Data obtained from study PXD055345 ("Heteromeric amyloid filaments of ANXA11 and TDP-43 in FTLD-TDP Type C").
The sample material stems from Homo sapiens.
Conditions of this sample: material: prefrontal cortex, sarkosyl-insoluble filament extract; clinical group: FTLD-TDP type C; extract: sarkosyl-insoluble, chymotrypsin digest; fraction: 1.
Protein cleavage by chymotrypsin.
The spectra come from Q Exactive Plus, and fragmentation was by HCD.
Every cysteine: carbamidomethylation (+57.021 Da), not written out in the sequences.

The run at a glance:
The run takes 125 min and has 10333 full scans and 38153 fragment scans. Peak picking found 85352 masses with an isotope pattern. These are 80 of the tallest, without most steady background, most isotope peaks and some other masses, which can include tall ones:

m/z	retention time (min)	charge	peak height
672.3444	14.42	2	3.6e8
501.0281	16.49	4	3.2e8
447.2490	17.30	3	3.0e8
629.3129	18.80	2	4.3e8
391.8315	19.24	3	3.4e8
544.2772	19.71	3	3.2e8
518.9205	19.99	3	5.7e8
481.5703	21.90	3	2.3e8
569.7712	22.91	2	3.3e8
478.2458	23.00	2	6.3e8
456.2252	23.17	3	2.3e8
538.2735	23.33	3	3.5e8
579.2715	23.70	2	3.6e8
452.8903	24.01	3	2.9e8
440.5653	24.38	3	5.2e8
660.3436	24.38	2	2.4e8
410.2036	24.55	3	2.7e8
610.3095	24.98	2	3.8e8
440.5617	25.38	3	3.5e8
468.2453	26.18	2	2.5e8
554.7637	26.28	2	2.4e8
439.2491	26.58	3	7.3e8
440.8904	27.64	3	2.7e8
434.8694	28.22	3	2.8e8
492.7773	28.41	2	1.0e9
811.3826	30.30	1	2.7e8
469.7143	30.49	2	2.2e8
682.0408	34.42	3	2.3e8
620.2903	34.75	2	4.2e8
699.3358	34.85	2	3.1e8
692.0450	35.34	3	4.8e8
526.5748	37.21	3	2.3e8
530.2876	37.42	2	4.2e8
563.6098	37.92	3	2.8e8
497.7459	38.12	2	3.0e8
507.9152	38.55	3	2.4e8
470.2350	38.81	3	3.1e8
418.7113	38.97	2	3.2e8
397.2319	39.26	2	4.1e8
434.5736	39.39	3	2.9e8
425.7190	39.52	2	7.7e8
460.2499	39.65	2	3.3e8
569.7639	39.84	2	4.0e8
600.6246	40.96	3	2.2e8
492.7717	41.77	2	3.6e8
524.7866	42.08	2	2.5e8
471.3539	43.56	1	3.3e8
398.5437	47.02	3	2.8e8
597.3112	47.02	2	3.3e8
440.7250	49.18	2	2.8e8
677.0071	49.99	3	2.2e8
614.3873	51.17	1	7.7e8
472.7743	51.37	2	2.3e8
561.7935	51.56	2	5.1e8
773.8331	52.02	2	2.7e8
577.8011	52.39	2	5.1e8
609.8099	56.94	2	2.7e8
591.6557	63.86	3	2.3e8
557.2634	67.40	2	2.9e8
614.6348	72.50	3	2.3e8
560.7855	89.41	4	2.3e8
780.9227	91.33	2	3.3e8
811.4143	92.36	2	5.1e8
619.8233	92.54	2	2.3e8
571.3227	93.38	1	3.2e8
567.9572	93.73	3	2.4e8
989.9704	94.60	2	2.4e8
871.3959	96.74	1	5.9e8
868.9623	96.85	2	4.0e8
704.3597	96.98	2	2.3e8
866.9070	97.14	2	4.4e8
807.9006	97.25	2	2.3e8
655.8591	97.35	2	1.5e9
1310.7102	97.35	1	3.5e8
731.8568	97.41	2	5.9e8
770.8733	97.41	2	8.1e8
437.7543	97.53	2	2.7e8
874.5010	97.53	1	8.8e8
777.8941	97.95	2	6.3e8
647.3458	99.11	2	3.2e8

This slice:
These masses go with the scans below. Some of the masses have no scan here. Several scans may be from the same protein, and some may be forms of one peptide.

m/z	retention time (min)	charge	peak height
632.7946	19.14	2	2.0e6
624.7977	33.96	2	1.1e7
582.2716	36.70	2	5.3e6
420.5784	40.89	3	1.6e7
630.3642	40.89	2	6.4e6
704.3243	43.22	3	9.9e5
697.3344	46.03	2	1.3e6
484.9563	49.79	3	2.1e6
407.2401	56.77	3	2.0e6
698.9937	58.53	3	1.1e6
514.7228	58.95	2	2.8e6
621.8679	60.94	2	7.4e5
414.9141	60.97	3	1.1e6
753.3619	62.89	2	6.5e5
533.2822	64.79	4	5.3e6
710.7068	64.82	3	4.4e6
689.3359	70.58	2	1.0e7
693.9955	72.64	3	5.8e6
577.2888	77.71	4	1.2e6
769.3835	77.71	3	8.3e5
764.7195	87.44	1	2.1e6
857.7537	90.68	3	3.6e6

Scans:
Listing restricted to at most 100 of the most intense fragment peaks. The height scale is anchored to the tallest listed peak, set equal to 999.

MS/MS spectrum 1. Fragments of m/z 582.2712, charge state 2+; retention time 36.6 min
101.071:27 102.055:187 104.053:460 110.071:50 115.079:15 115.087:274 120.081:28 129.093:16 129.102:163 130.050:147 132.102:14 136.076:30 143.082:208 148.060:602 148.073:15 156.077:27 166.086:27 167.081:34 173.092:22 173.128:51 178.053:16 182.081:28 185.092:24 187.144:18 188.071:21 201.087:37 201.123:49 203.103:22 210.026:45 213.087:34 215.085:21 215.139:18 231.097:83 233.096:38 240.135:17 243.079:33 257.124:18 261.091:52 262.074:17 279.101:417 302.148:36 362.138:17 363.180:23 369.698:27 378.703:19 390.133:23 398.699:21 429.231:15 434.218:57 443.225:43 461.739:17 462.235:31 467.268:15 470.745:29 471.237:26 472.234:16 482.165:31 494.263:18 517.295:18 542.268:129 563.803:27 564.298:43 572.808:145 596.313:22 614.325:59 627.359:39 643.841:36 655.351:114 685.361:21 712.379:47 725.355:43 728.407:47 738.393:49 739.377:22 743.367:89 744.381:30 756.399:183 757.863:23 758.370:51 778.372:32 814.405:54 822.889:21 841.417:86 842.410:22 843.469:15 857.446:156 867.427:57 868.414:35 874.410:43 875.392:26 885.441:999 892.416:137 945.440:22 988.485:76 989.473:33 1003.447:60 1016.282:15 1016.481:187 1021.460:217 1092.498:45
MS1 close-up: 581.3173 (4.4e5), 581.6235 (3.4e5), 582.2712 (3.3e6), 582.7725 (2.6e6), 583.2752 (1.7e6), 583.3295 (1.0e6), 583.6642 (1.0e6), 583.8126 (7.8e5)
Sequence: AAENRLTEME
Reliability: almost certain, 99%
Protein: Myosin-9 (MYH9, P35579)
Annotated peaks:
- 148.060: y1
- 279.101: y2
- 778.372: y6
- 892.416: y7
- 1021.460: y8
- 1092.498: y9
- 143.082: b2
- 542.268: b5
- 655.351: b6
- 756.399: b7
- 378.703: b7²⁺
- 885.441: b8
- 443.225: b8²⁺
- 1016.481: b9
- 130.050: y1-H2O
- 261.091: y2-H2O
- 390.133: y3-H2O
- 874.410: y7-H2O
- 875.392: y7-NH3
- 1003.447: y8-H2O
- 738.393: b7-H2O
- 739.377: b7-NH3
- 369.698: b7-H2O²⁺
- 867.427: b8-H2O
- 868.414: b8-NH3
- 434.218: b8-H2O²⁺
- 115.087: a2
- 627.359: a6
- 728.407: a7
- 857.446: a8
- 988.485: a9
- 173.092: AE-CO internal
- 187.144: LT-CO internal
- 201.087: AE internal
- 203.103: TE-CO internal
- 213.087: TE-H2O internal
- 215.139: LT internal
- 231.097: TE internal
- 362.138: TEM internal
- 102.055: imm. E
- 104.053: imm. M

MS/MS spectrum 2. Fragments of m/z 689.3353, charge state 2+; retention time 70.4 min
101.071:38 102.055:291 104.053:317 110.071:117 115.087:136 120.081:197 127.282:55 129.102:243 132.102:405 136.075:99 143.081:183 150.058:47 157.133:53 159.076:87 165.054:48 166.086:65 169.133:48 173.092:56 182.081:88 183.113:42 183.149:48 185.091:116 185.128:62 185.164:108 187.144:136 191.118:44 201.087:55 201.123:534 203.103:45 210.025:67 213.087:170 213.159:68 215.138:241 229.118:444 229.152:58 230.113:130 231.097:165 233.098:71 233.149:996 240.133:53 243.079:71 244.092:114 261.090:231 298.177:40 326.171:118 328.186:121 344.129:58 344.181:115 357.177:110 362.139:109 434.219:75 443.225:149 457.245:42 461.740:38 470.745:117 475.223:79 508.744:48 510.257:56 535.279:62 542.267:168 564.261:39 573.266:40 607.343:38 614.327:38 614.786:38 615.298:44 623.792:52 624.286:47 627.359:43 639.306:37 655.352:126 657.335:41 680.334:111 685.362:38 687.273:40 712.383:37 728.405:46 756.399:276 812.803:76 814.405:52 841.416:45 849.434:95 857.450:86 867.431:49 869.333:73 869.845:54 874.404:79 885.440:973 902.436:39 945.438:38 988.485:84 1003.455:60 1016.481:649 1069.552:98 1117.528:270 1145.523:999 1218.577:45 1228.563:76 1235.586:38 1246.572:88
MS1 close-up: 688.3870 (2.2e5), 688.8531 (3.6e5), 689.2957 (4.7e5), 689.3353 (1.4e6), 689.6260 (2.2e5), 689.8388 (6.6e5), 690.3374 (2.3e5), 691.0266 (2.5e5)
Compared with scan 1, the neutral mass is about 214.13 Da heavier. Recurring here: that scan's b2, b5, b6, b7, b8, b8²⁺ and b9. Shifted by that mass: that scan's y8 to 1235.586 (y10 here).
Sequence: AAENRLTEMETL
Reliability: almost certain, 99%
Protein: Myosin-9 (MYH9, P35579)
Annotated peaks:
- 132.102: y1
- 233.149: y2
- 1235.586: y10
- 143.081: b2
- 542.267: b5
- 655.352: b6
- 756.399: b7
- 885.440: b8
- 443.225: b8²⁺
- 1016.481: b9
- 508.744: b9²⁺
- 1145.523: b10
- 573.266: b10²⁺
- 1246.572: b11
- 623.792: b11²⁺
- 215.138: y2-H2O
- 344.181: y3-H2O
- 475.223: y4-H2O
- 1218.577: y10-NH3
- 867.431: b8-H2O
- 434.219: b8-H2O²⁺
- 564.261: b10-H2O²⁺
- 1228.563: b11-H2O
- 614.786: b11-H2O²⁺
- 115.087: a2
- 627.359: a6
- 728.405: a7
- 857.450: a8
- 988.485: a9
- 1117.528: a10
- 680.334: p-H2O²⁺
- 173.092: AE-CO internal
- 201.087: AE internal
- 203.103: TE-CO internal
- 213.087: TE-H2O internal
- 231.097: TE internal
- 233.098: EM-CO internal
- 243.079: EM-H2O internal
- 244.092: EN internal
- 261.090: EM internal
- 344.129: TEM-H2O internal
- 362.139: TEM internal
- 102.055: imm. E
- 104.053: imm. M

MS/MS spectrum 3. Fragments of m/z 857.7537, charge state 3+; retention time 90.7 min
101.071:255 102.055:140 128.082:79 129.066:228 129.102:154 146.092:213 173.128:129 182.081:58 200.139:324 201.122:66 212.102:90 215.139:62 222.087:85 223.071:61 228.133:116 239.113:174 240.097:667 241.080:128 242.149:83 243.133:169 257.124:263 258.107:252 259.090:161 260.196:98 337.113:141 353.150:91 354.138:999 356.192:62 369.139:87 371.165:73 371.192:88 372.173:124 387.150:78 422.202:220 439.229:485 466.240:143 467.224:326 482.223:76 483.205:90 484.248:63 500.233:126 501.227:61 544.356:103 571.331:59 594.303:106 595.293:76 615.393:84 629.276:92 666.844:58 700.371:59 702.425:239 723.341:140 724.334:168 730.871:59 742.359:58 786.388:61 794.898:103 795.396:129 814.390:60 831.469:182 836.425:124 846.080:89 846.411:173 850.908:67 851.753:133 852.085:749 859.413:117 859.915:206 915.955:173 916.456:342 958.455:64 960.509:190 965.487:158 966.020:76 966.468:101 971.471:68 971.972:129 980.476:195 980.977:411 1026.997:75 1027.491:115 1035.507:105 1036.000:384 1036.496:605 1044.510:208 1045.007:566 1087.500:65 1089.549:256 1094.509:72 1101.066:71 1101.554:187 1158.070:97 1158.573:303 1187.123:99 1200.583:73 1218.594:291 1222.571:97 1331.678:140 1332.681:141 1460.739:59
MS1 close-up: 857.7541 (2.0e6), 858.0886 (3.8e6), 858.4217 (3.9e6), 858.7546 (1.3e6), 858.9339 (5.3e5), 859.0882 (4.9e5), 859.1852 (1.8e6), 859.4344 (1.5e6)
Sequence: QQNIQELEEQLEEEESARQKL
Reliability: almost certain, 99%
Protein: Myosin-9 (MYH9, P35579)
Annotated peaks:
- 260.196: y2
- 544.356: y4
- 615.393: y5
- 702.425: y6
- 831.469: y7
- 960.509: y8
- 1089.549: y9
- 1218.594: y10
- 1331.678: y11
- 794.898: y13²⁺
- 859.413: y14²⁺
- 915.955: y15²⁺
- 980.476: y16²⁺
- 1044.510: y17²⁺
- 1158.070: y19²⁺
- 257.124: b2
- 371.165: b3
- 484.248: b4
- 1200.583: y10-H2O
- 850.908: y14-NH3²⁺
- 971.471: y16-H2O²⁺
- 971.972: y16-NH3²⁺
- 1035.507: y17-H2O²⁺
- 1036.000: y17-NH3²⁺
- 239.113: b2-H2O
- 240.097: b2-NH3
- 354.138: b3-NH3
- 466.240: b4-H2O
- 467.224: b4-NH3
- 594.303: b5-H2O
- 723.341: b6-H2O
- 836.425: b7-H2O
- 1094.509: b9-H2O
- 1222.571: b10-H2O
- 101.071: a1
- 851.753: p-H2O³⁺
- 852.085: p-NH3³⁺
- 200.139: NI-CO internal
- 215.139: EL-CO internal
- 228.133: NI internal
- 241.080: EE-H2O internal
- 242.149: IQ internal
- 243.133: EL internal
- 258.107: QE internal
- 259.090: EE internal
- 356.192: QNI internal
- 369.139: EEQ-H2O internal
- 371.192: IQE internal
- 372.173: ELE internal
- 387.150: EEQ internal
- 500.233: QELE internal
- 102.055: imm. E
- 795.396: y13²⁺+i
- 859.915: y14²⁺+i
- 916.456: y15²⁺+i
- 980.977: y16²⁺+i
- 1036.496: y17-NH3²⁺+i
- 1332.681: y11+i

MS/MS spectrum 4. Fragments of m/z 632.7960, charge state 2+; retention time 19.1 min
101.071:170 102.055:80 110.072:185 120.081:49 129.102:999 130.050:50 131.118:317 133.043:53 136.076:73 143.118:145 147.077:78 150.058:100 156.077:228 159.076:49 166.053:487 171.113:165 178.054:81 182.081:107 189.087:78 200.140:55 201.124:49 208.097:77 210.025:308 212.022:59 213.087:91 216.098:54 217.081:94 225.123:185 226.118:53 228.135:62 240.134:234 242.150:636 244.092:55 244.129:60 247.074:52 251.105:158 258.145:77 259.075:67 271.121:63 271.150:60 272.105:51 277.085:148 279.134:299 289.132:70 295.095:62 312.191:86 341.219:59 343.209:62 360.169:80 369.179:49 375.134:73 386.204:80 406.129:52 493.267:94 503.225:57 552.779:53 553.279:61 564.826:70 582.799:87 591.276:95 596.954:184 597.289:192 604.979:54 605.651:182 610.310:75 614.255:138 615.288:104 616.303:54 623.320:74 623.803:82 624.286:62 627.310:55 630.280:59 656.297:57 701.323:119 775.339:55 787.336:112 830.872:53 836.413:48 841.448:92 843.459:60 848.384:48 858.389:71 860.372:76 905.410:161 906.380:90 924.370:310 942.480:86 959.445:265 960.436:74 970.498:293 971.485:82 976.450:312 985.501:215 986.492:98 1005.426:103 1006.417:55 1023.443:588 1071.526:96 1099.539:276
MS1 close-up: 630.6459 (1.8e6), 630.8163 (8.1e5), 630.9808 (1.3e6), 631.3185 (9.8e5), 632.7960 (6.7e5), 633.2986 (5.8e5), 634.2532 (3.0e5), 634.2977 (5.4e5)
Sequence: LQVSRQEEEM(+15.99)
Reliability: almost certain, 99%
Protein: Myosin-9 (MYH9, P35579)
Annotated peaks:
- 166.053: y1
- 295.095: y2
- 924.370: y7
- 1023.443: y8
- 242.150: b2
- 341.219: b3
- 841.448: b7
- 970.498: b8
- 1099.539: b9
- 277.085: y2-H2O
- 406.129: y3-H2O
- 860.372: y7-CH4SO
- 959.445: y8-CH4SO
- 1005.426: y8-H2O
- 1006.417: y8-NH3
- 503.225: y8-H2O²⁺
- 225.123: b2-NH3
- 624.286: p-NH3²⁺
- 343.209: VSR internal
- 101.071: imm. Q
- 102.055: imm. E

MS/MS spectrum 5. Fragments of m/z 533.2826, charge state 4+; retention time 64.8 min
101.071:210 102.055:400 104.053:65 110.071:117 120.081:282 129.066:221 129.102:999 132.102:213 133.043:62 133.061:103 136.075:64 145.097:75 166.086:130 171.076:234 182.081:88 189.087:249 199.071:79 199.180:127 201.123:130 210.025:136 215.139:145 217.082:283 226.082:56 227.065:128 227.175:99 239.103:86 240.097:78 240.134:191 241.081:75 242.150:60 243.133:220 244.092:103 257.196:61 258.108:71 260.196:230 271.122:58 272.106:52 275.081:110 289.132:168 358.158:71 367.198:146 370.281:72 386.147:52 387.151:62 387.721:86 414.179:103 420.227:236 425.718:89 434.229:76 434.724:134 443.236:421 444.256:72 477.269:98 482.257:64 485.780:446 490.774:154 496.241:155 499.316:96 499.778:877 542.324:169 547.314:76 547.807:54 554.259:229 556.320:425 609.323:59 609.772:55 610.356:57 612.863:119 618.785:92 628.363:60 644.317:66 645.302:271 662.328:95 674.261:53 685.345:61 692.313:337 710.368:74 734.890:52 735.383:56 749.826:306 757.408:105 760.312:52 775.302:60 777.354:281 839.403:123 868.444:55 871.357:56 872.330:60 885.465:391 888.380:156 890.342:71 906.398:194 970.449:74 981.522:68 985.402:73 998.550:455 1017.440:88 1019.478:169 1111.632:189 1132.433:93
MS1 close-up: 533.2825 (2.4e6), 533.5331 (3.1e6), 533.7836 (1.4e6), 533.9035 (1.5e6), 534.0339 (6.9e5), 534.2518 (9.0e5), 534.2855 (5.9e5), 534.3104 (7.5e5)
Sequence: KKLEEEQIILEDQNCKL
Reliability: almost certain, 99%
Protein: Myosin-9 (MYH9, P35579)
Annotated peaks:
- 132.102: y1
- 260.196: y2
- 420.227: y3
- 662.328: y5
- 777.354: y6
- 906.398: y7
- 1019.478: y8
- 257.196: b2
- 129.102: b2²⁺
- 370.281: b3
- 628.363: b5
- 757.408: b6
- 885.465: b7
- 443.236: b7²⁺
- 998.550: b8
- 499.778: b8²⁺
- 1111.632: b9
- 556.320: b9²⁺
- 612.863: b10²⁺
- 734.890: b12²⁺
- 645.302: y5-NH3
- 888.380: y7-H2O
- 610.356: b5-H2O
- 868.444: b7-NH3
- 434.229: b7-H2O²⁺
- 434.724: b7-NH3²⁺
- 981.522: b8-NH3
- 490.774: b8-H2O²⁺
- 547.314: b9-H2O²⁺
- 547.807: b9-NH3²⁺
- 199.180: II-CO internal
- 215.139: LE-CO internal
- 227.175: II internal
- 240.097: EQ-H2O internal
- 242.150: QI internal
- 243.133: LE internal
- 244.092: DQ internal
- 258.108: EQ internal
- 275.081: NC internal
- 289.132: CK internal
- 358.158: LED internal
- 387.151: EEQ internal
- 101.071: imm. Q
- 102.055: imm. E
- 133.043: imm. C(cam)

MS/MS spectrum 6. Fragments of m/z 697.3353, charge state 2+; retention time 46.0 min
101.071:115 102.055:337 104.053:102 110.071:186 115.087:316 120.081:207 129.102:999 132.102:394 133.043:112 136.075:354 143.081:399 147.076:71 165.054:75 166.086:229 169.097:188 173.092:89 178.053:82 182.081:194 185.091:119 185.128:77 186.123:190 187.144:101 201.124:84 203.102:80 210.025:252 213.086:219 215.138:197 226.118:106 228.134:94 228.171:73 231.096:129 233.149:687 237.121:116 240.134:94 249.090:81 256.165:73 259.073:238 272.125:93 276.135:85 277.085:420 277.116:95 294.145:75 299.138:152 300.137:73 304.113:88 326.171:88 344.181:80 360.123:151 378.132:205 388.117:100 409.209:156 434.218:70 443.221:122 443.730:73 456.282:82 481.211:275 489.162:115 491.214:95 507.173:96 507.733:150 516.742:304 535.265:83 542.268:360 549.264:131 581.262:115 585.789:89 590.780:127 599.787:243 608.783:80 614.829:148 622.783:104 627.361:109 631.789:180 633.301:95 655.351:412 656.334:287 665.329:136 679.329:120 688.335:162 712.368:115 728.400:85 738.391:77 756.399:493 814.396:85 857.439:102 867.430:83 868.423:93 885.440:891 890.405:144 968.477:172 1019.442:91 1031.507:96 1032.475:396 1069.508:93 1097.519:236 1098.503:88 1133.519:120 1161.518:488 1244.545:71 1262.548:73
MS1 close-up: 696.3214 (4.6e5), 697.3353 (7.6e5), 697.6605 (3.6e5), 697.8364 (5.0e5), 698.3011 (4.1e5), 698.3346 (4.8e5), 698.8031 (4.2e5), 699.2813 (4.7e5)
Relative to scan 2, the neutral mass is about 16.00 Da heavier. Recurring here: scan 2's b2, b5, b6, b7, b8, b8²⁺, y1 and y2. Shifted by that mass, divided by the ion's charge: that scan's b9 to 1032.475, b9²⁺ to 516.742, b10 to 1161.518, b10²⁺ to 581.262, b11²⁺ to 631.789.
Sequence: AAENRLTEM(+15.99)ETL
Reliability: almost certain, 99%
Protein: Myosin-9 (MYH9, P35579)
Annotated peaks:
- 132.102: y1
- 233.149: y2
- 143.081: b2
- 272.125: b3
- 542.268: b5
- 655.351: b6
- 756.399: b7
- 885.440: b8
- 443.221: b8²⁺
- 1032.475: b9
- 516.742: b9²⁺
- 1161.518: b10
- 581.262: b10²⁺
- 631.789: b11²⁺
- 215.138: y2-H2O
- 344.181: y3-H2O
- 491.214: y4-H2O
- 738.391: b7-H2O
- 867.430: b8-H2O
- 434.218: b8-H2O²⁺
- 968.477: b9-CH4SO
- 507.733: b9-H2O²⁺
- 1097.519: b10-CH4SO
- 1244.545: b11-H2O
- 622.783: b11-H2O²⁺
- 115.087: a2
- 627.361: a6
- 728.400: a7
- 1133.519: a10
- 688.335: p-H2O²⁺
- 360.123: TEM(+15.99)-H2O internal
- 378.132: TEM(+15.99) internal
- 507.173: TEM(+15.99)E internal
- 102.055: imm. E
- 104.053: imm. M

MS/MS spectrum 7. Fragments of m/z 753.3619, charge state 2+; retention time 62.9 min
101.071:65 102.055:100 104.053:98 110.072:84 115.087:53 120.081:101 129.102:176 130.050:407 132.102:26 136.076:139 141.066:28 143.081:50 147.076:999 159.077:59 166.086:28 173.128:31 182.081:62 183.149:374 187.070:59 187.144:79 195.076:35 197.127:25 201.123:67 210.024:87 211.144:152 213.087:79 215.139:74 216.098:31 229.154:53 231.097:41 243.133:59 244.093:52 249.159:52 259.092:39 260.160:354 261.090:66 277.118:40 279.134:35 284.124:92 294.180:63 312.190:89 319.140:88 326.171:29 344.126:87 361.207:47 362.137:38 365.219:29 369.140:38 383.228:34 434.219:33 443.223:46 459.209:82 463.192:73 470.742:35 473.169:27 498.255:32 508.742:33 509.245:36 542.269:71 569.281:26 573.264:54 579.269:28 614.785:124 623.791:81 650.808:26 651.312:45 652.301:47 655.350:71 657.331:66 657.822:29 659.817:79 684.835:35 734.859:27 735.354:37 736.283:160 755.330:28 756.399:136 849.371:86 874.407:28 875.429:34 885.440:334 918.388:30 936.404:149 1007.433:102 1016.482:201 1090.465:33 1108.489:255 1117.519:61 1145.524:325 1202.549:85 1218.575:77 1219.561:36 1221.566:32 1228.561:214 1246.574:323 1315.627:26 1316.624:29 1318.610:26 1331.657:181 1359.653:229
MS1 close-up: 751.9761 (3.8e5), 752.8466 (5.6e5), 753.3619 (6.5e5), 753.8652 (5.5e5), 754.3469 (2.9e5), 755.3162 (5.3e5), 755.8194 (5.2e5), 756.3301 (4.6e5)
Relative to scan 2, this peptide measures about 128.05 Da heavier. The peaks in common include scan 2's b8, b8²⁺, b9, b9²⁺, b10, b10²⁺, b11 and b11²⁺. Shifted by that mass: scan 2's y1 to 260.160 (y2 here), y2 to 361.207 (y3 here).
Sequence: AAENRLTEMETLQ
Reliability: highly likely, 90%
Protein: Myosin-9 (MYH9, P35579)
Annotated peaks:
- 147.076: y1
- 260.160: y2
- 361.207: y3
- 143.081: b2
- 542.269: b5
- 655.350: b6
- 756.399: b7
- 885.440: b8
- 443.223: b8²⁺
- 1016.482: b9
- 508.742: b9²⁺
- 1145.524: b10
- 573.264: b10²⁺
- 1246.574: b11
- 623.791: b11²⁺
- 1359.653: b12
- 130.050: y1-NH3
- 243.133: y2-NH3
- 369.140: b4-NH3
- 434.219: b8-H2O²⁺
- 1228.561: b11-H2O
- 614.785: b11-H2O²⁺
- 115.087: a2
- 1218.575: a11
- 1331.657: a12
- 187.144: LT-CO internal
- 197.127: LT-H2O internal
- 213.087: TE-H2O internal
- 215.139: LT internal
- 216.098: EN-CO internal
- 231.097: TE internal
- 244.093: EN internal
- 261.090: EM internal
- 344.126: TEM-H2O internal
- 362.137: TEM internal
- 101.071: imm. Q
- 102.055: imm. E
- 104.053: imm. M
- 509.245: b9²⁺+i

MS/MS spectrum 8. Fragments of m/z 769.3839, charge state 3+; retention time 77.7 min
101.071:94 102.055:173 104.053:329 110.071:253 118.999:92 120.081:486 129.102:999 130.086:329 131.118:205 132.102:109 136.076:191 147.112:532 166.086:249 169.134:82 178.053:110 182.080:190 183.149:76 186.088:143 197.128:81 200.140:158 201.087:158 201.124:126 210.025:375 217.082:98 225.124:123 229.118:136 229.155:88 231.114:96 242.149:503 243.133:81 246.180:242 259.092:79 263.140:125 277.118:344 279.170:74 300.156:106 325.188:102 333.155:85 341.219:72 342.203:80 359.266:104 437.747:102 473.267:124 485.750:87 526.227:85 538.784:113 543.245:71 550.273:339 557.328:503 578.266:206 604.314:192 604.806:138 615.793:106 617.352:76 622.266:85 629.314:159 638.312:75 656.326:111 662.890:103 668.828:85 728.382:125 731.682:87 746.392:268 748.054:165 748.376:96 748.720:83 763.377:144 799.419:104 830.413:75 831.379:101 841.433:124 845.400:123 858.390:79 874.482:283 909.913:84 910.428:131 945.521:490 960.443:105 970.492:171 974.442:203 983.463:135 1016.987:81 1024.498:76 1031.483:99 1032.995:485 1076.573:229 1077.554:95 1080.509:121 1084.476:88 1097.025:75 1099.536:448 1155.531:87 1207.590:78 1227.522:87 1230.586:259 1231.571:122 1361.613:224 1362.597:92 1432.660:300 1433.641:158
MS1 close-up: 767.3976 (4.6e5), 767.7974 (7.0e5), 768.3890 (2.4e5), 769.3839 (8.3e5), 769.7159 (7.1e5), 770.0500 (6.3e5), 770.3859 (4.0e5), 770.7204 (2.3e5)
Compared with scan 4, the neutral mass is about 1041.55 Da heavier. The peaks in common include scan 4's b2, b3, b8 and b9. Shifted by that mass: that scan's y1 to 1207.590 (y10 here).
Sequence: LQVSRQEEEMMAKEEELVK
Reliability: almost certain, 99%
Protein: Myosin-9 (MYH9, P35579)
Annotated peaks:
- 147.112: y1
- 246.180: y2
- 359.266: y3
- 617.352: y5
- 746.392: y6
- 874.482: y7
- 437.747: y7²⁺
- 945.521: y8
- 473.267: y8²⁺
- 1076.573: y9
- 538.784: y9²⁺
- 1207.590: y10
- 604.314: y10²⁺
- 668.828: y11²⁺
- 983.463: y16²⁺
- 1032.995: y17²⁺
- 1097.025: y18²⁺
- 242.149: b2
- 341.219: b3
- 970.492: b8
- 485.750: b8²⁺
- 1099.536: b9
- 550.273: b9²⁺
- 1230.586: b10
- 615.793: b10²⁺
- 1361.613: b11
- 1432.660: b12
- 845.400: b14²⁺
- 909.913: b15²⁺
- 974.442: b16²⁺
- 1080.509: b18²⁺
- 129.102: y1-H2O
- 130.086: y1-NH3
- 229.155: y2-NH3
- 728.382: y6-H2O
- 1024.498: y17-NH3²⁺
- 225.124: b2-NH3
- 763.377: p-H2O³⁺
- 200.140: AK internal
- 243.133: EL internal
- 259.092: EE internal
- 342.203: ELV internal
- 101.071: imm. Q
- 102.055: imm. E
- 104.053: imm. M

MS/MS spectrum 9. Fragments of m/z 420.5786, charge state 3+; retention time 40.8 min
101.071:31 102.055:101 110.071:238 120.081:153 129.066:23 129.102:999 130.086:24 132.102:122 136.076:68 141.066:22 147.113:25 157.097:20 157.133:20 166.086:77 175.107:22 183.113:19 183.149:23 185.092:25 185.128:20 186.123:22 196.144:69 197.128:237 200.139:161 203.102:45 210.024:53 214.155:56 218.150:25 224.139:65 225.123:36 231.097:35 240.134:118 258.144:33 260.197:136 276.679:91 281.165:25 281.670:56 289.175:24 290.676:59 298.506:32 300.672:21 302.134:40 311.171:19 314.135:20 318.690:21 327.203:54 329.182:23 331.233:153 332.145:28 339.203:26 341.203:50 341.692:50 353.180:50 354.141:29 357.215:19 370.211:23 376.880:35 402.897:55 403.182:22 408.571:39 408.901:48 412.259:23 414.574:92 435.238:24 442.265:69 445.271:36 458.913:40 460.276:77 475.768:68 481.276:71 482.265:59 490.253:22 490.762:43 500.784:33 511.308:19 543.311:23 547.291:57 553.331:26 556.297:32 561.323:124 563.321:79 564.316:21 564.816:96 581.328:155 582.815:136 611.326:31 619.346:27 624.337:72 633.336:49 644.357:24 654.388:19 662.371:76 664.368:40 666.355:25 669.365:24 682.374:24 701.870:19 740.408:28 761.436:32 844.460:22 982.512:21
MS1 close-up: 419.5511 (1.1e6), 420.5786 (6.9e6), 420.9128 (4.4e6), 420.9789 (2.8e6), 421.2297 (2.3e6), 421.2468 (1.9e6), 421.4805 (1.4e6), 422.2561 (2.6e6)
Sequence: QLEKVTTEAKL
Reliability: almost certain, 99%
Protein: Myosin-9 (MYH9, P35579)
Annotated peaks:
- 132.102: y1
- 260.197: y2
- 331.233: y3
- 460.276: y4
- 561.323: y5
- 281.165: y5²⁺
- 662.371: y6
- 761.436: y7
- 445.271: y8²⁺
- 564.816: b10²⁺
- 442.265: y4-H2O
- 543.311: y5-H2O
- 644.357: y6-H2O
- 500.784: y9-H2O²⁺
- 224.139: b2-H2O
- 225.123: b2-NH3
- 353.180: b3-H2O
- 481.276: b4-H2O
- 482.265: b4-NH3
- 581.328: b5-NH3
- 290.676: b5-H2O²⁺
- 682.374: b6-NH3
- 341.203: b6-H2O²⁺
- 341.692: b6-NH3²⁺
- 982.512: b9-H2O
- 556.297: b10-NH3²⁺
- 101.071: a1
- 214.155: a2
- 414.574: p-H2O³⁺
- 302.134: TEA internal
- 311.171: EAK-H2O internal
- 314.135: TTE-H2O internal
- 329.182: EAK internal
- 332.145: TTE internal
- 339.203: EKV-H2O internal
- 357.215: EKV internal
- 403.182: TTEA internal
- 102.055: imm. E

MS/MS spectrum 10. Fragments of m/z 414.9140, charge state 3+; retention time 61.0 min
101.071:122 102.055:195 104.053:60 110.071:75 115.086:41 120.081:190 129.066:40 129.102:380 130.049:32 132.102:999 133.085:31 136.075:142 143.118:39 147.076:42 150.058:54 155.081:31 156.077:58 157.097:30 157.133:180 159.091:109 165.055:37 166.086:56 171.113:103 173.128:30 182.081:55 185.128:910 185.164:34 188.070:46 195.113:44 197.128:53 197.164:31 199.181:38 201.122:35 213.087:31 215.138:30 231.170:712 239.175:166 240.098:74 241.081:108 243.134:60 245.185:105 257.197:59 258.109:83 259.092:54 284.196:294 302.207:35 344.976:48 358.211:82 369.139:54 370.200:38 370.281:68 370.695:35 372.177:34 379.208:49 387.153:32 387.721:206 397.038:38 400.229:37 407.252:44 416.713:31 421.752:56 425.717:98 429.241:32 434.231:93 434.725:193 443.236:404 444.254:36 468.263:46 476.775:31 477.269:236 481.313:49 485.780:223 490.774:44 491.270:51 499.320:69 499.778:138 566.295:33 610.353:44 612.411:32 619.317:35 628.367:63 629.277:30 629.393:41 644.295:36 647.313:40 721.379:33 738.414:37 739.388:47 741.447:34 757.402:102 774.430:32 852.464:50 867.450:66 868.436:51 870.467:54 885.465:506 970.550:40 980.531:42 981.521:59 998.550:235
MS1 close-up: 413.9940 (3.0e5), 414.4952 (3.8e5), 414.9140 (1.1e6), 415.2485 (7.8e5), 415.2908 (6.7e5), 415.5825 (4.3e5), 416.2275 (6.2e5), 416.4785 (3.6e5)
Against scan 5, this peptide measures about 887.38 Da lighter. Shared peaks include scan 5's b3, b5, b6, b7, b7²⁺, b8, b8²⁺ and y1.
Sequence: KKLEEEQIIL
Reliability: almost certain, 99%
Protein: Myosin-9 (MYH9, P35579)
Annotated peaks:
- 132.102: y1
- 245.185: y2
- 257.197: b2
- 129.102: b2²⁺
- 370.281: b3
- 499.320: b4
- 628.367: b5
- 757.402: b6
- 379.208: b6²⁺
- 885.465: b7
- 443.236: b7²⁺
- 998.550: b8
- 499.778: b8²⁺
- 481.313: b4-H2O
- 610.353: b5-H2O
- 370.200: b6-H2O²⁺
- 370.695: b6-NH3²⁺
- 867.450: b7-H2O
- 868.436: b7-NH3
- 434.231: b7-H2O²⁺
- 434.725: b7-NH3²⁺
- 980.531: b8-H2O
- 981.521: b8-NH3
- 490.774: b8-H2O²⁺
- 491.270: b8-NH3²⁺
- 970.550: a8
- 369.139: EEQ-H2O internal
- 372.177: LEE internal
- 387.153: EEQ internal
- 101.071: imm. Q
- 102.055: imm. E

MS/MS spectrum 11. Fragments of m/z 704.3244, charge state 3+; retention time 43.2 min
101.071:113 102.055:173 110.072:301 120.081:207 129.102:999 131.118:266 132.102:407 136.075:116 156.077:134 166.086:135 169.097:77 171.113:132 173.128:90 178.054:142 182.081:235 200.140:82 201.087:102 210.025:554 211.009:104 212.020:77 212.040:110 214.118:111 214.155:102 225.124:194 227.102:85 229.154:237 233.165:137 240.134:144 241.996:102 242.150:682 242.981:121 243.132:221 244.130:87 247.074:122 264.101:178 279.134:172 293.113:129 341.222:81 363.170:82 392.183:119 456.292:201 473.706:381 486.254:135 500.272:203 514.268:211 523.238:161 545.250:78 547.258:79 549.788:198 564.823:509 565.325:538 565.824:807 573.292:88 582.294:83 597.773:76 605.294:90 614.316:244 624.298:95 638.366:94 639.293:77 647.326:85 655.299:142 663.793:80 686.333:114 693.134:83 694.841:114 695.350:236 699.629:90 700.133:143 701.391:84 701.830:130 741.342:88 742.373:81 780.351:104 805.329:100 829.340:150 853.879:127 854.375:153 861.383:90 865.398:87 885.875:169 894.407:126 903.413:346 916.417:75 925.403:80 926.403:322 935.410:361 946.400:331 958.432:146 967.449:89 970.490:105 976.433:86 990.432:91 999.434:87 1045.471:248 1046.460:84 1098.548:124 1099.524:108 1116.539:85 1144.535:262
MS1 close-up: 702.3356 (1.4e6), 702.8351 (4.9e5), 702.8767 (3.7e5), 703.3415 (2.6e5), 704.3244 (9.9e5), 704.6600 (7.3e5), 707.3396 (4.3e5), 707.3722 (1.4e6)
Relative to scan 4, this peptide measures about 846.37 Da heavier. The peaks in common include scan 4's b2, b3, b8 and b9.
Sequence: LQVSRQEEEM(+15.99)M(+15.99)AKEEEL
Reliability: almost certain, 99%
Protein: Myosin-9 (MYH9, P35579)
Annotated peaks:
- 132.102: y1
- 647.326: y5
- 865.398: y7
- 885.875: y14²⁺
- 935.410: y15²⁺
- 999.434: y16²⁺
- 242.150: b2
- 341.222: b3
- 970.490: b8
- 1099.524: b9
- 861.383: b14²⁺
- 990.432: b16²⁺
- 243.132: y2-H2O
- 853.879: y14-CH4SO²⁺
- 903.413: y15-CH4SO²⁺
- 926.403: y15-H2O²⁺
- 225.124: b2-NH3
- 214.155: a2
- 101.071: imm. Q
- 102.055: imm. E
- 854.375: y14-CH4SO²⁺+i

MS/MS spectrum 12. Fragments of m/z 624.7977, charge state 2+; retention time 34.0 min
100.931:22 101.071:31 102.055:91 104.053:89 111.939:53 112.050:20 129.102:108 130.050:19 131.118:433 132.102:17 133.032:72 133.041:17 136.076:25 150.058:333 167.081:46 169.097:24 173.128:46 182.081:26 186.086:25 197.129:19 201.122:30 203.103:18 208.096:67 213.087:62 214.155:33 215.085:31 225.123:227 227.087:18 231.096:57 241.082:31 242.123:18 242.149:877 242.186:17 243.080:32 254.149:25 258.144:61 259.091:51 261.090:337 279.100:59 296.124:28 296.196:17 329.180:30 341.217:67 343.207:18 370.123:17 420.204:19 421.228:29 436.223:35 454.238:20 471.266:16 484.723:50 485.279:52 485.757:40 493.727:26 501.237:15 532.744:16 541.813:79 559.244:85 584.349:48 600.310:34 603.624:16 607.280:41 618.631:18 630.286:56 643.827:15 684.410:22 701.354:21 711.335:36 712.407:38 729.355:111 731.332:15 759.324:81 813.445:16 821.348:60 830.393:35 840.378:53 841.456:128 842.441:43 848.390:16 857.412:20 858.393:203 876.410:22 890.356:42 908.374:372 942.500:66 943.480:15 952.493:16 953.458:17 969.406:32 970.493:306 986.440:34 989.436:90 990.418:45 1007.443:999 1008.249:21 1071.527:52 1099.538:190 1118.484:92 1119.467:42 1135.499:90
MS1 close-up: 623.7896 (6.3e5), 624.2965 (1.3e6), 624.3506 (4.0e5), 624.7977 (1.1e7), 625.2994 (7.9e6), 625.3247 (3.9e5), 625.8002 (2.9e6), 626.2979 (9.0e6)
Compared with scan 4, the neutral mass is about 16.00 Da lighter. Shared peaks include scan 4's b2, b3, b7, b8 and b9. Moved by the same mass: scan 4's y1 to 150.058, y2 to 279.100, y7 to 908.374, y8 to 1007.443.
Sequence: LQVSRQEEEM
Reliability: almost certain, 99%
Protein: Myosin-9 (MYH9, P35579)
Annotated peaks:
- 150.058: y1
- 279.100: y2
- 821.348: y6
- 908.374: y7
- 1007.443: y8
- 1135.499: y9
- 242.149: b2
- 341.217: b3
- 584.349: b5
- 712.407: b6
- 841.456: b7
- 421.228: b7²⁺
- 970.493: b8
- 1099.538: b9
- 261.090: y2-H2O
- 890.356: y7-H2O
- 989.436: y8-H2O
- 990.418: y8-NH3
- 1118.484: y9-NH3
- 559.244: y9-H2O²⁺
- 225.123: b2-NH3
- 952.493: b8-H2O
- 953.458: b8-NH3
- 214.155: a2
- 684.410: a6
- 942.500: a8
- 231.096: EE-CO internal
- 241.082: EE-H2O internal
- 259.091: EE internal
- 343.207: VSR internal
- 471.266: QVSR internal
- 501.237: SRQE internal
- 101.071: imm. Q
- 102.055: imm. E
- 104.053: imm. M

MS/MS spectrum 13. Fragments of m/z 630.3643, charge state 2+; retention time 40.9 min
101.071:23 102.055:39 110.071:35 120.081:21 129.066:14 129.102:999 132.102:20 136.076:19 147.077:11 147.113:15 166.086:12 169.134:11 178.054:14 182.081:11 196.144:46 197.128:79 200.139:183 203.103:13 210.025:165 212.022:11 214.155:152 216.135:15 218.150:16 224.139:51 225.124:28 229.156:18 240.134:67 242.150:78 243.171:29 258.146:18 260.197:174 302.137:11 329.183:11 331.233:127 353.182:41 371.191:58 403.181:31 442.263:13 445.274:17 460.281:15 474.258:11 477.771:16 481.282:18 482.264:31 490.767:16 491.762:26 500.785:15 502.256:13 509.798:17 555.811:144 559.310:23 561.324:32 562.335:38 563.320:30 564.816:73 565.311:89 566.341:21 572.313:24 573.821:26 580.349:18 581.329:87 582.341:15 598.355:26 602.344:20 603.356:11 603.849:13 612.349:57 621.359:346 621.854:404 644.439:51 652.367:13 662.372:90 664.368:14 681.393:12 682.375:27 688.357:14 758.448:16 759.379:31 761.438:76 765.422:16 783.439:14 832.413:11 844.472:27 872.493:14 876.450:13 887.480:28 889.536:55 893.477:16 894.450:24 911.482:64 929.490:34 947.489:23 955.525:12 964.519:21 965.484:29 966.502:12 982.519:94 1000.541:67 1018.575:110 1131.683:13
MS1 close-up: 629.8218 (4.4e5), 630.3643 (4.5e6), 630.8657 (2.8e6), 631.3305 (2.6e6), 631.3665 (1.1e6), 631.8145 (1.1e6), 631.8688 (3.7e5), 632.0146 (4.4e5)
The same neutral mass as scan 9, in a different charge state and at about the same time. Recurring here: that scan's y1, y2, y3, y4, y5, y6, y7 and y8²⁺.
Sequence: QLEKVTTEAKL
Reliability: almost certain, 99%
Protein: Myosin-9 (MYH9, P35579)
Annotated peaks:
- 132.102: y1
- 260.197: y2
- 331.233: y3
- 460.281: y4
- 561.324: y5
- 662.372: y6
- 761.438: y7
- 889.536: y8
- 445.274: y8²⁺
- 1018.575: y9
- 509.798: y9²⁺
- 566.341: y10²⁺
- 242.150: b2
- 371.191: b3
- 598.355: b5
- 929.490: b8
- 1000.541: b9
- 564.816: b10²⁺
- 243.171: y2-NH3
- 442.263: y4-H2O
- 500.785: y9-H2O²⁺
- 224.139: b2-H2O
- 225.124: b2-NH3
- 353.182: b3-H2O
- 481.282: b4-H2O
- 482.264: b4-NH3
- 580.349: b5-H2O
- 581.329: b5-NH3
- 681.393: b6-H2O
- 682.375: b6-NH3
- 911.482: b8-H2O
- 982.519: b9-H2O
- 491.762: b9-H2O²⁺
- 555.811: b10-H2O²⁺
- 101.071: a1
- 214.155: a2
- 621.359: p-H2O²⁺
- 621.854: p-NH3²⁺
- 200.139: AK internal
- 203.103: TT internal
- 240.134: EK-H2O internal
- 258.146: EK internal
- 302.137: TEA internal
- 329.183: EAK internal
- 403.181: TTEA internal
- 102.055: imm. E

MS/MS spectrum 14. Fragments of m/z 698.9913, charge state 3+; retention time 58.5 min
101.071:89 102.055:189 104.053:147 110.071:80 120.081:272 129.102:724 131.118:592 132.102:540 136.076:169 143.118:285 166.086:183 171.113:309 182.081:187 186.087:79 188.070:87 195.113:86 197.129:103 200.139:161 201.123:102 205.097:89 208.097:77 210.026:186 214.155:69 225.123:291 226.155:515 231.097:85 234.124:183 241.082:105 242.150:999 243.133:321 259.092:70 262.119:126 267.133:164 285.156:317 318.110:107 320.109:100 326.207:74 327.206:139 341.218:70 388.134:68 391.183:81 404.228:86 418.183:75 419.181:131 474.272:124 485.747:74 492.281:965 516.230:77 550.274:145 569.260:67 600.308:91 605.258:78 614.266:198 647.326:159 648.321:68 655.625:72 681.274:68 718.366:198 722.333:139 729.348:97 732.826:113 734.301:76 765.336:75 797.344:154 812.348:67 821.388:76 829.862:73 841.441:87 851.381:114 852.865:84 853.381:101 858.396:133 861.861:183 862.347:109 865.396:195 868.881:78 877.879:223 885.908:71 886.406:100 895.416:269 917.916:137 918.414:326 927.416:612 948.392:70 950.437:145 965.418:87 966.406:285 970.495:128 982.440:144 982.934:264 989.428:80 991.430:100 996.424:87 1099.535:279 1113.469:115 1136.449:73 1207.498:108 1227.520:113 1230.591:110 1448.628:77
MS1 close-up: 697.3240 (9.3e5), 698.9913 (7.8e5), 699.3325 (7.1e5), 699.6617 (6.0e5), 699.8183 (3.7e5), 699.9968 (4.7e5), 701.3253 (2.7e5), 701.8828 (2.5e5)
Relative to scan 11, this peptide measures about 16.00 Da lighter. Shared peaks include that scan's b2, b3, b8, b9, y1, y5 and y7. Shifted by that mass, divided by the ion's charge: that scan's b16²⁺ to 982.440, y14²⁺ to 877.879, y15²⁺ to 927.416, y16²⁺ to 991.430.
Sequence: LQVSRQEEEMM(+15.99)AKEEEL
Reliability: almost certain, 98%
Protein: Myosin-9 (MYH9, P35579)
Annotated peaks:
- 132.102: y1
- 647.326: y5
- 718.366: y6
- 865.396: y7
- 996.424: y8
- 877.879: y14²⁺
- 927.416: y15²⁺
- 991.430: y16²⁺
- 242.150: b2
- 341.218: b3
- 841.441: b7
- 970.495: b8
- 485.747: b8²⁺
- 1099.535: b9
- 550.274: b9²⁺
- 1230.591: b10
- 1448.628: b12
- 917.916: b15²⁺
- 982.440: b16²⁺
- 243.133: y2-H2O
- 868.881: y14-H2O²⁺
- 895.416: y15-CH4SO²⁺
- 918.414: y15-H2O²⁺
- 982.934: y16-NH3²⁺
- 225.123: b2-NH3
- 214.155: a2
- 388.134: EEE internal
- 516.230: KEEE internal
- 101.071: imm. Q
- 102.055: imm. E
- 104.053: imm. M

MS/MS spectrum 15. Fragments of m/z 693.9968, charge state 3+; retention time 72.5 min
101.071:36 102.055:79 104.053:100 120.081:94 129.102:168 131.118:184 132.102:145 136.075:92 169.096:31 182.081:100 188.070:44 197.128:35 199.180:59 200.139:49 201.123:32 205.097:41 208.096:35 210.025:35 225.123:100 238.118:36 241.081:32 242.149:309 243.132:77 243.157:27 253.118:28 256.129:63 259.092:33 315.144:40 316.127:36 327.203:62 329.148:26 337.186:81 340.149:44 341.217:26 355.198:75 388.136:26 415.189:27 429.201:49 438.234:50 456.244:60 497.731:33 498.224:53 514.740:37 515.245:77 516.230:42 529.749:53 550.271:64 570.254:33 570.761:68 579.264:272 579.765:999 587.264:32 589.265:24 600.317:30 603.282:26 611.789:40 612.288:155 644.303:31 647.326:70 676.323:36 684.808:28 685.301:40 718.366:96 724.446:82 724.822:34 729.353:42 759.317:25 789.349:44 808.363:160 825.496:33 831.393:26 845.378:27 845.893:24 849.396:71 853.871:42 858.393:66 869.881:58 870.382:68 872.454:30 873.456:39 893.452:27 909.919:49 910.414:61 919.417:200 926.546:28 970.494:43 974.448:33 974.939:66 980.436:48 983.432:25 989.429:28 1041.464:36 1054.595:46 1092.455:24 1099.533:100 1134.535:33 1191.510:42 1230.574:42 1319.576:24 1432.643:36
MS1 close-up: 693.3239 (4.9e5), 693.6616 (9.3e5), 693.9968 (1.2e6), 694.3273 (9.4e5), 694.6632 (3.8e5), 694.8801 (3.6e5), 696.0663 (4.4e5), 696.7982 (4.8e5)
Sequence: LQVSRQEEEMMAKEEEL as its M+1 isotope
Reliability: almost certain, 99%
Protein: Myosin-9 (MYH9, P35579)
Annotated peaks:
- 132.102: y1
- 647.326: y5
- 718.366: y6
- 849.396: y7
- 980.436: y8
- 869.881: y14²⁺
- 919.417: y15²⁺
- 242.149: b2
- 341.217: b3
- 970.494: b8
- 1099.533: b9
- 550.271: b9²⁺
- 1230.574: b10
- 1432.643: b12
- 909.919: b15²⁺
- 974.448: b16²⁺
- 243.132: y2-H2O
- 831.393: y7-H2O
- 1092.455: y9-NH3
- 910.414: y15-H2O²⁺
- 974.939: y16-NH3²⁺
- 225.123: b2-NH3
- 388.136: EEE internal
- 516.230: KEEE internal
- 101.071: imm. Q
- 102.055: imm. E
- 104.053: imm. M
- 870.382: y14²⁺+i

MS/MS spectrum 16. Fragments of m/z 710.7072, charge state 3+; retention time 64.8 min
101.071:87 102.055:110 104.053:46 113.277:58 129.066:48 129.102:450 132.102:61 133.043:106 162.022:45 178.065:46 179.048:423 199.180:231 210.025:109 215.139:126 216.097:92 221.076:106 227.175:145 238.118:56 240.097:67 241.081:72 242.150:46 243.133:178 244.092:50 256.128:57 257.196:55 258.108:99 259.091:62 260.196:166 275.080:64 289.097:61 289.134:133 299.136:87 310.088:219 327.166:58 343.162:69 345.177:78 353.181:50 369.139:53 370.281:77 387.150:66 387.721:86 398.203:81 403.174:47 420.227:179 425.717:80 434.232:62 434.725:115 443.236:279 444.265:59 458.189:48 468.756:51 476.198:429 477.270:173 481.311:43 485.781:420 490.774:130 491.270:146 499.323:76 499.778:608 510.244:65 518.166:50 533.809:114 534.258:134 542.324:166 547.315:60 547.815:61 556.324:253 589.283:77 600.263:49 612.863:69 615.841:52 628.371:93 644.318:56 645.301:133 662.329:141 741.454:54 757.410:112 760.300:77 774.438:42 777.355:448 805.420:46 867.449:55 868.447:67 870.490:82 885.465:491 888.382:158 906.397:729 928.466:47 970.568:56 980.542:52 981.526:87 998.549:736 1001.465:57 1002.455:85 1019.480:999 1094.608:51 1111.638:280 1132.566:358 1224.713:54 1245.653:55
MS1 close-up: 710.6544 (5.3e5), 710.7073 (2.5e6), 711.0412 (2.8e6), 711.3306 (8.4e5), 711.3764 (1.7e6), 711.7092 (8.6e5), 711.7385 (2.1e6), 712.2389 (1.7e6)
The same neutral mass as scan 5, in a different charge state and at about the same time. The peaks in common include scan 5's b10²⁺, y1, y2, y3, y5, y6, y7 and y8.
Sequence: KKLEEEQIILEDQNCKL
Reliability: almost certain, 99%
Protein: Myosin-9 (MYH9, P35579)
Annotated peaks:
- 132.102: y1
- 260.196: y2
- 420.227: y3
- 662.329: y5
- 777.355: y6
- 906.397: y7
- 1019.480: y8
- 510.244: y8²⁺
- 1132.566: y9
- 1245.653: y10
- 257.196: b2
- 129.102: b2²⁺
- 370.281: b3
- 499.323: b4
- 628.371: b5
- 757.410: b6
- 885.465: b7
- 443.236: b7²⁺
- 998.549: b8
- 499.778: b8²⁺
- 1111.638: b9
- 556.324: b9²⁺
- 1224.713: b10
- 612.863: b10²⁺
- 645.301: y5-NH3
- 888.382: y7-H2O
- 1001.465: y8-H2O
- 1002.455: y8-NH3
- 928.466: y15-H2O²⁺
- 481.311: b4-H2O
- 867.449: b7-H2O
- 868.447: b7-NH3
- 434.232: b7-H2O²⁺
- 434.725: b7-NH3²⁺
- 980.542: b8-H2O
- 981.526: b8-NH3
- 490.774: b8-H2O²⁺
- 491.270: b8-NH3²⁺
- 1094.608: b9-NH3
- 547.315: b9-H2O²⁺
- 199.180: II-CO internal
- 215.139: LE-CO internal
- 216.097: DQ-CO internal
- 227.175: II internal
- 240.097: EQ-H2O internal
- 241.081: EE-H2O internal
- 242.150: QI internal
- 243.133: LE internal
- 244.092: DQ internal
- 258.108: EQ internal
- 259.091: EE internal
- 275.080: NC internal
- 289.134: CK internal
- 369.139: EEQ-H2O internal
- 387.150: EEQ internal
- 403.174: NCK internal
- 518.166: DQNC internal
- 101.071: imm. Q
- 102.055: imm. E
- 133.043: imm. C(cam)
- 547.815: b9-H2O²⁺+i

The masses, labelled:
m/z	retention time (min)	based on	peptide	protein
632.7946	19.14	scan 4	LQVSRQEEEM(+15.99)	MYH9
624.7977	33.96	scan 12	LQVSRQEEEM	MYH9
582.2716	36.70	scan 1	AAENRLTEME	MYH9
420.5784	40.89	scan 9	QLEKVTTEAKL	MYH9
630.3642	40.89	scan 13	QLEKVTTEAKL	MYH9
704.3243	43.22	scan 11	LQVSRQEEEM(+15.99)M(+15.99)AKEEEL	MYH9
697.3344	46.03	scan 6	AAENRLTEM(+15.99)ETL	MYH9
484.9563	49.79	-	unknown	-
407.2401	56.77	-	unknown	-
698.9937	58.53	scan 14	LQVSRQEEEMM(+15.99)AKEEEL	MYH9
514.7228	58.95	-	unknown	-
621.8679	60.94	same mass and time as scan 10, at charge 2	KKLEEEQIIL	MYH9
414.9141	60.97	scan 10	KKLEEEQIIL	MYH9
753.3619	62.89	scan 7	AAENRLTEMETLQ	MYH9
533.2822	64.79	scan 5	KKLEEEQIILEDQNCKL	MYH9
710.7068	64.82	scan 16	KKLEEEQIILEDQNCKL	MYH9
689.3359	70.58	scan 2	AAENRLTEMETL	MYH9
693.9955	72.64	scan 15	LQVSRQEEEMMAKEEEL as its M+1 isotope	MYH9
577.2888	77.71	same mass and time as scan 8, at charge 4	LQVSRQEEEMMAKEEELVK	MYH9
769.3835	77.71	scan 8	LQVSRQEEEMMAKEEELVK	MYH9
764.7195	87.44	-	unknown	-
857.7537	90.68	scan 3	QQNIQELEEQLEEEESARQKL	MYH9

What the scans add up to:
- Scans 1, 2, 3, 4, 5, 6, 7, 8, 9, 10, 11, 12, 13, 14, 15 and 16: 10 peptides of Myosin-9 (MYH9, P35579). These scans cover residues 838-856, 863-875 and 942-990 of its 1960 residues.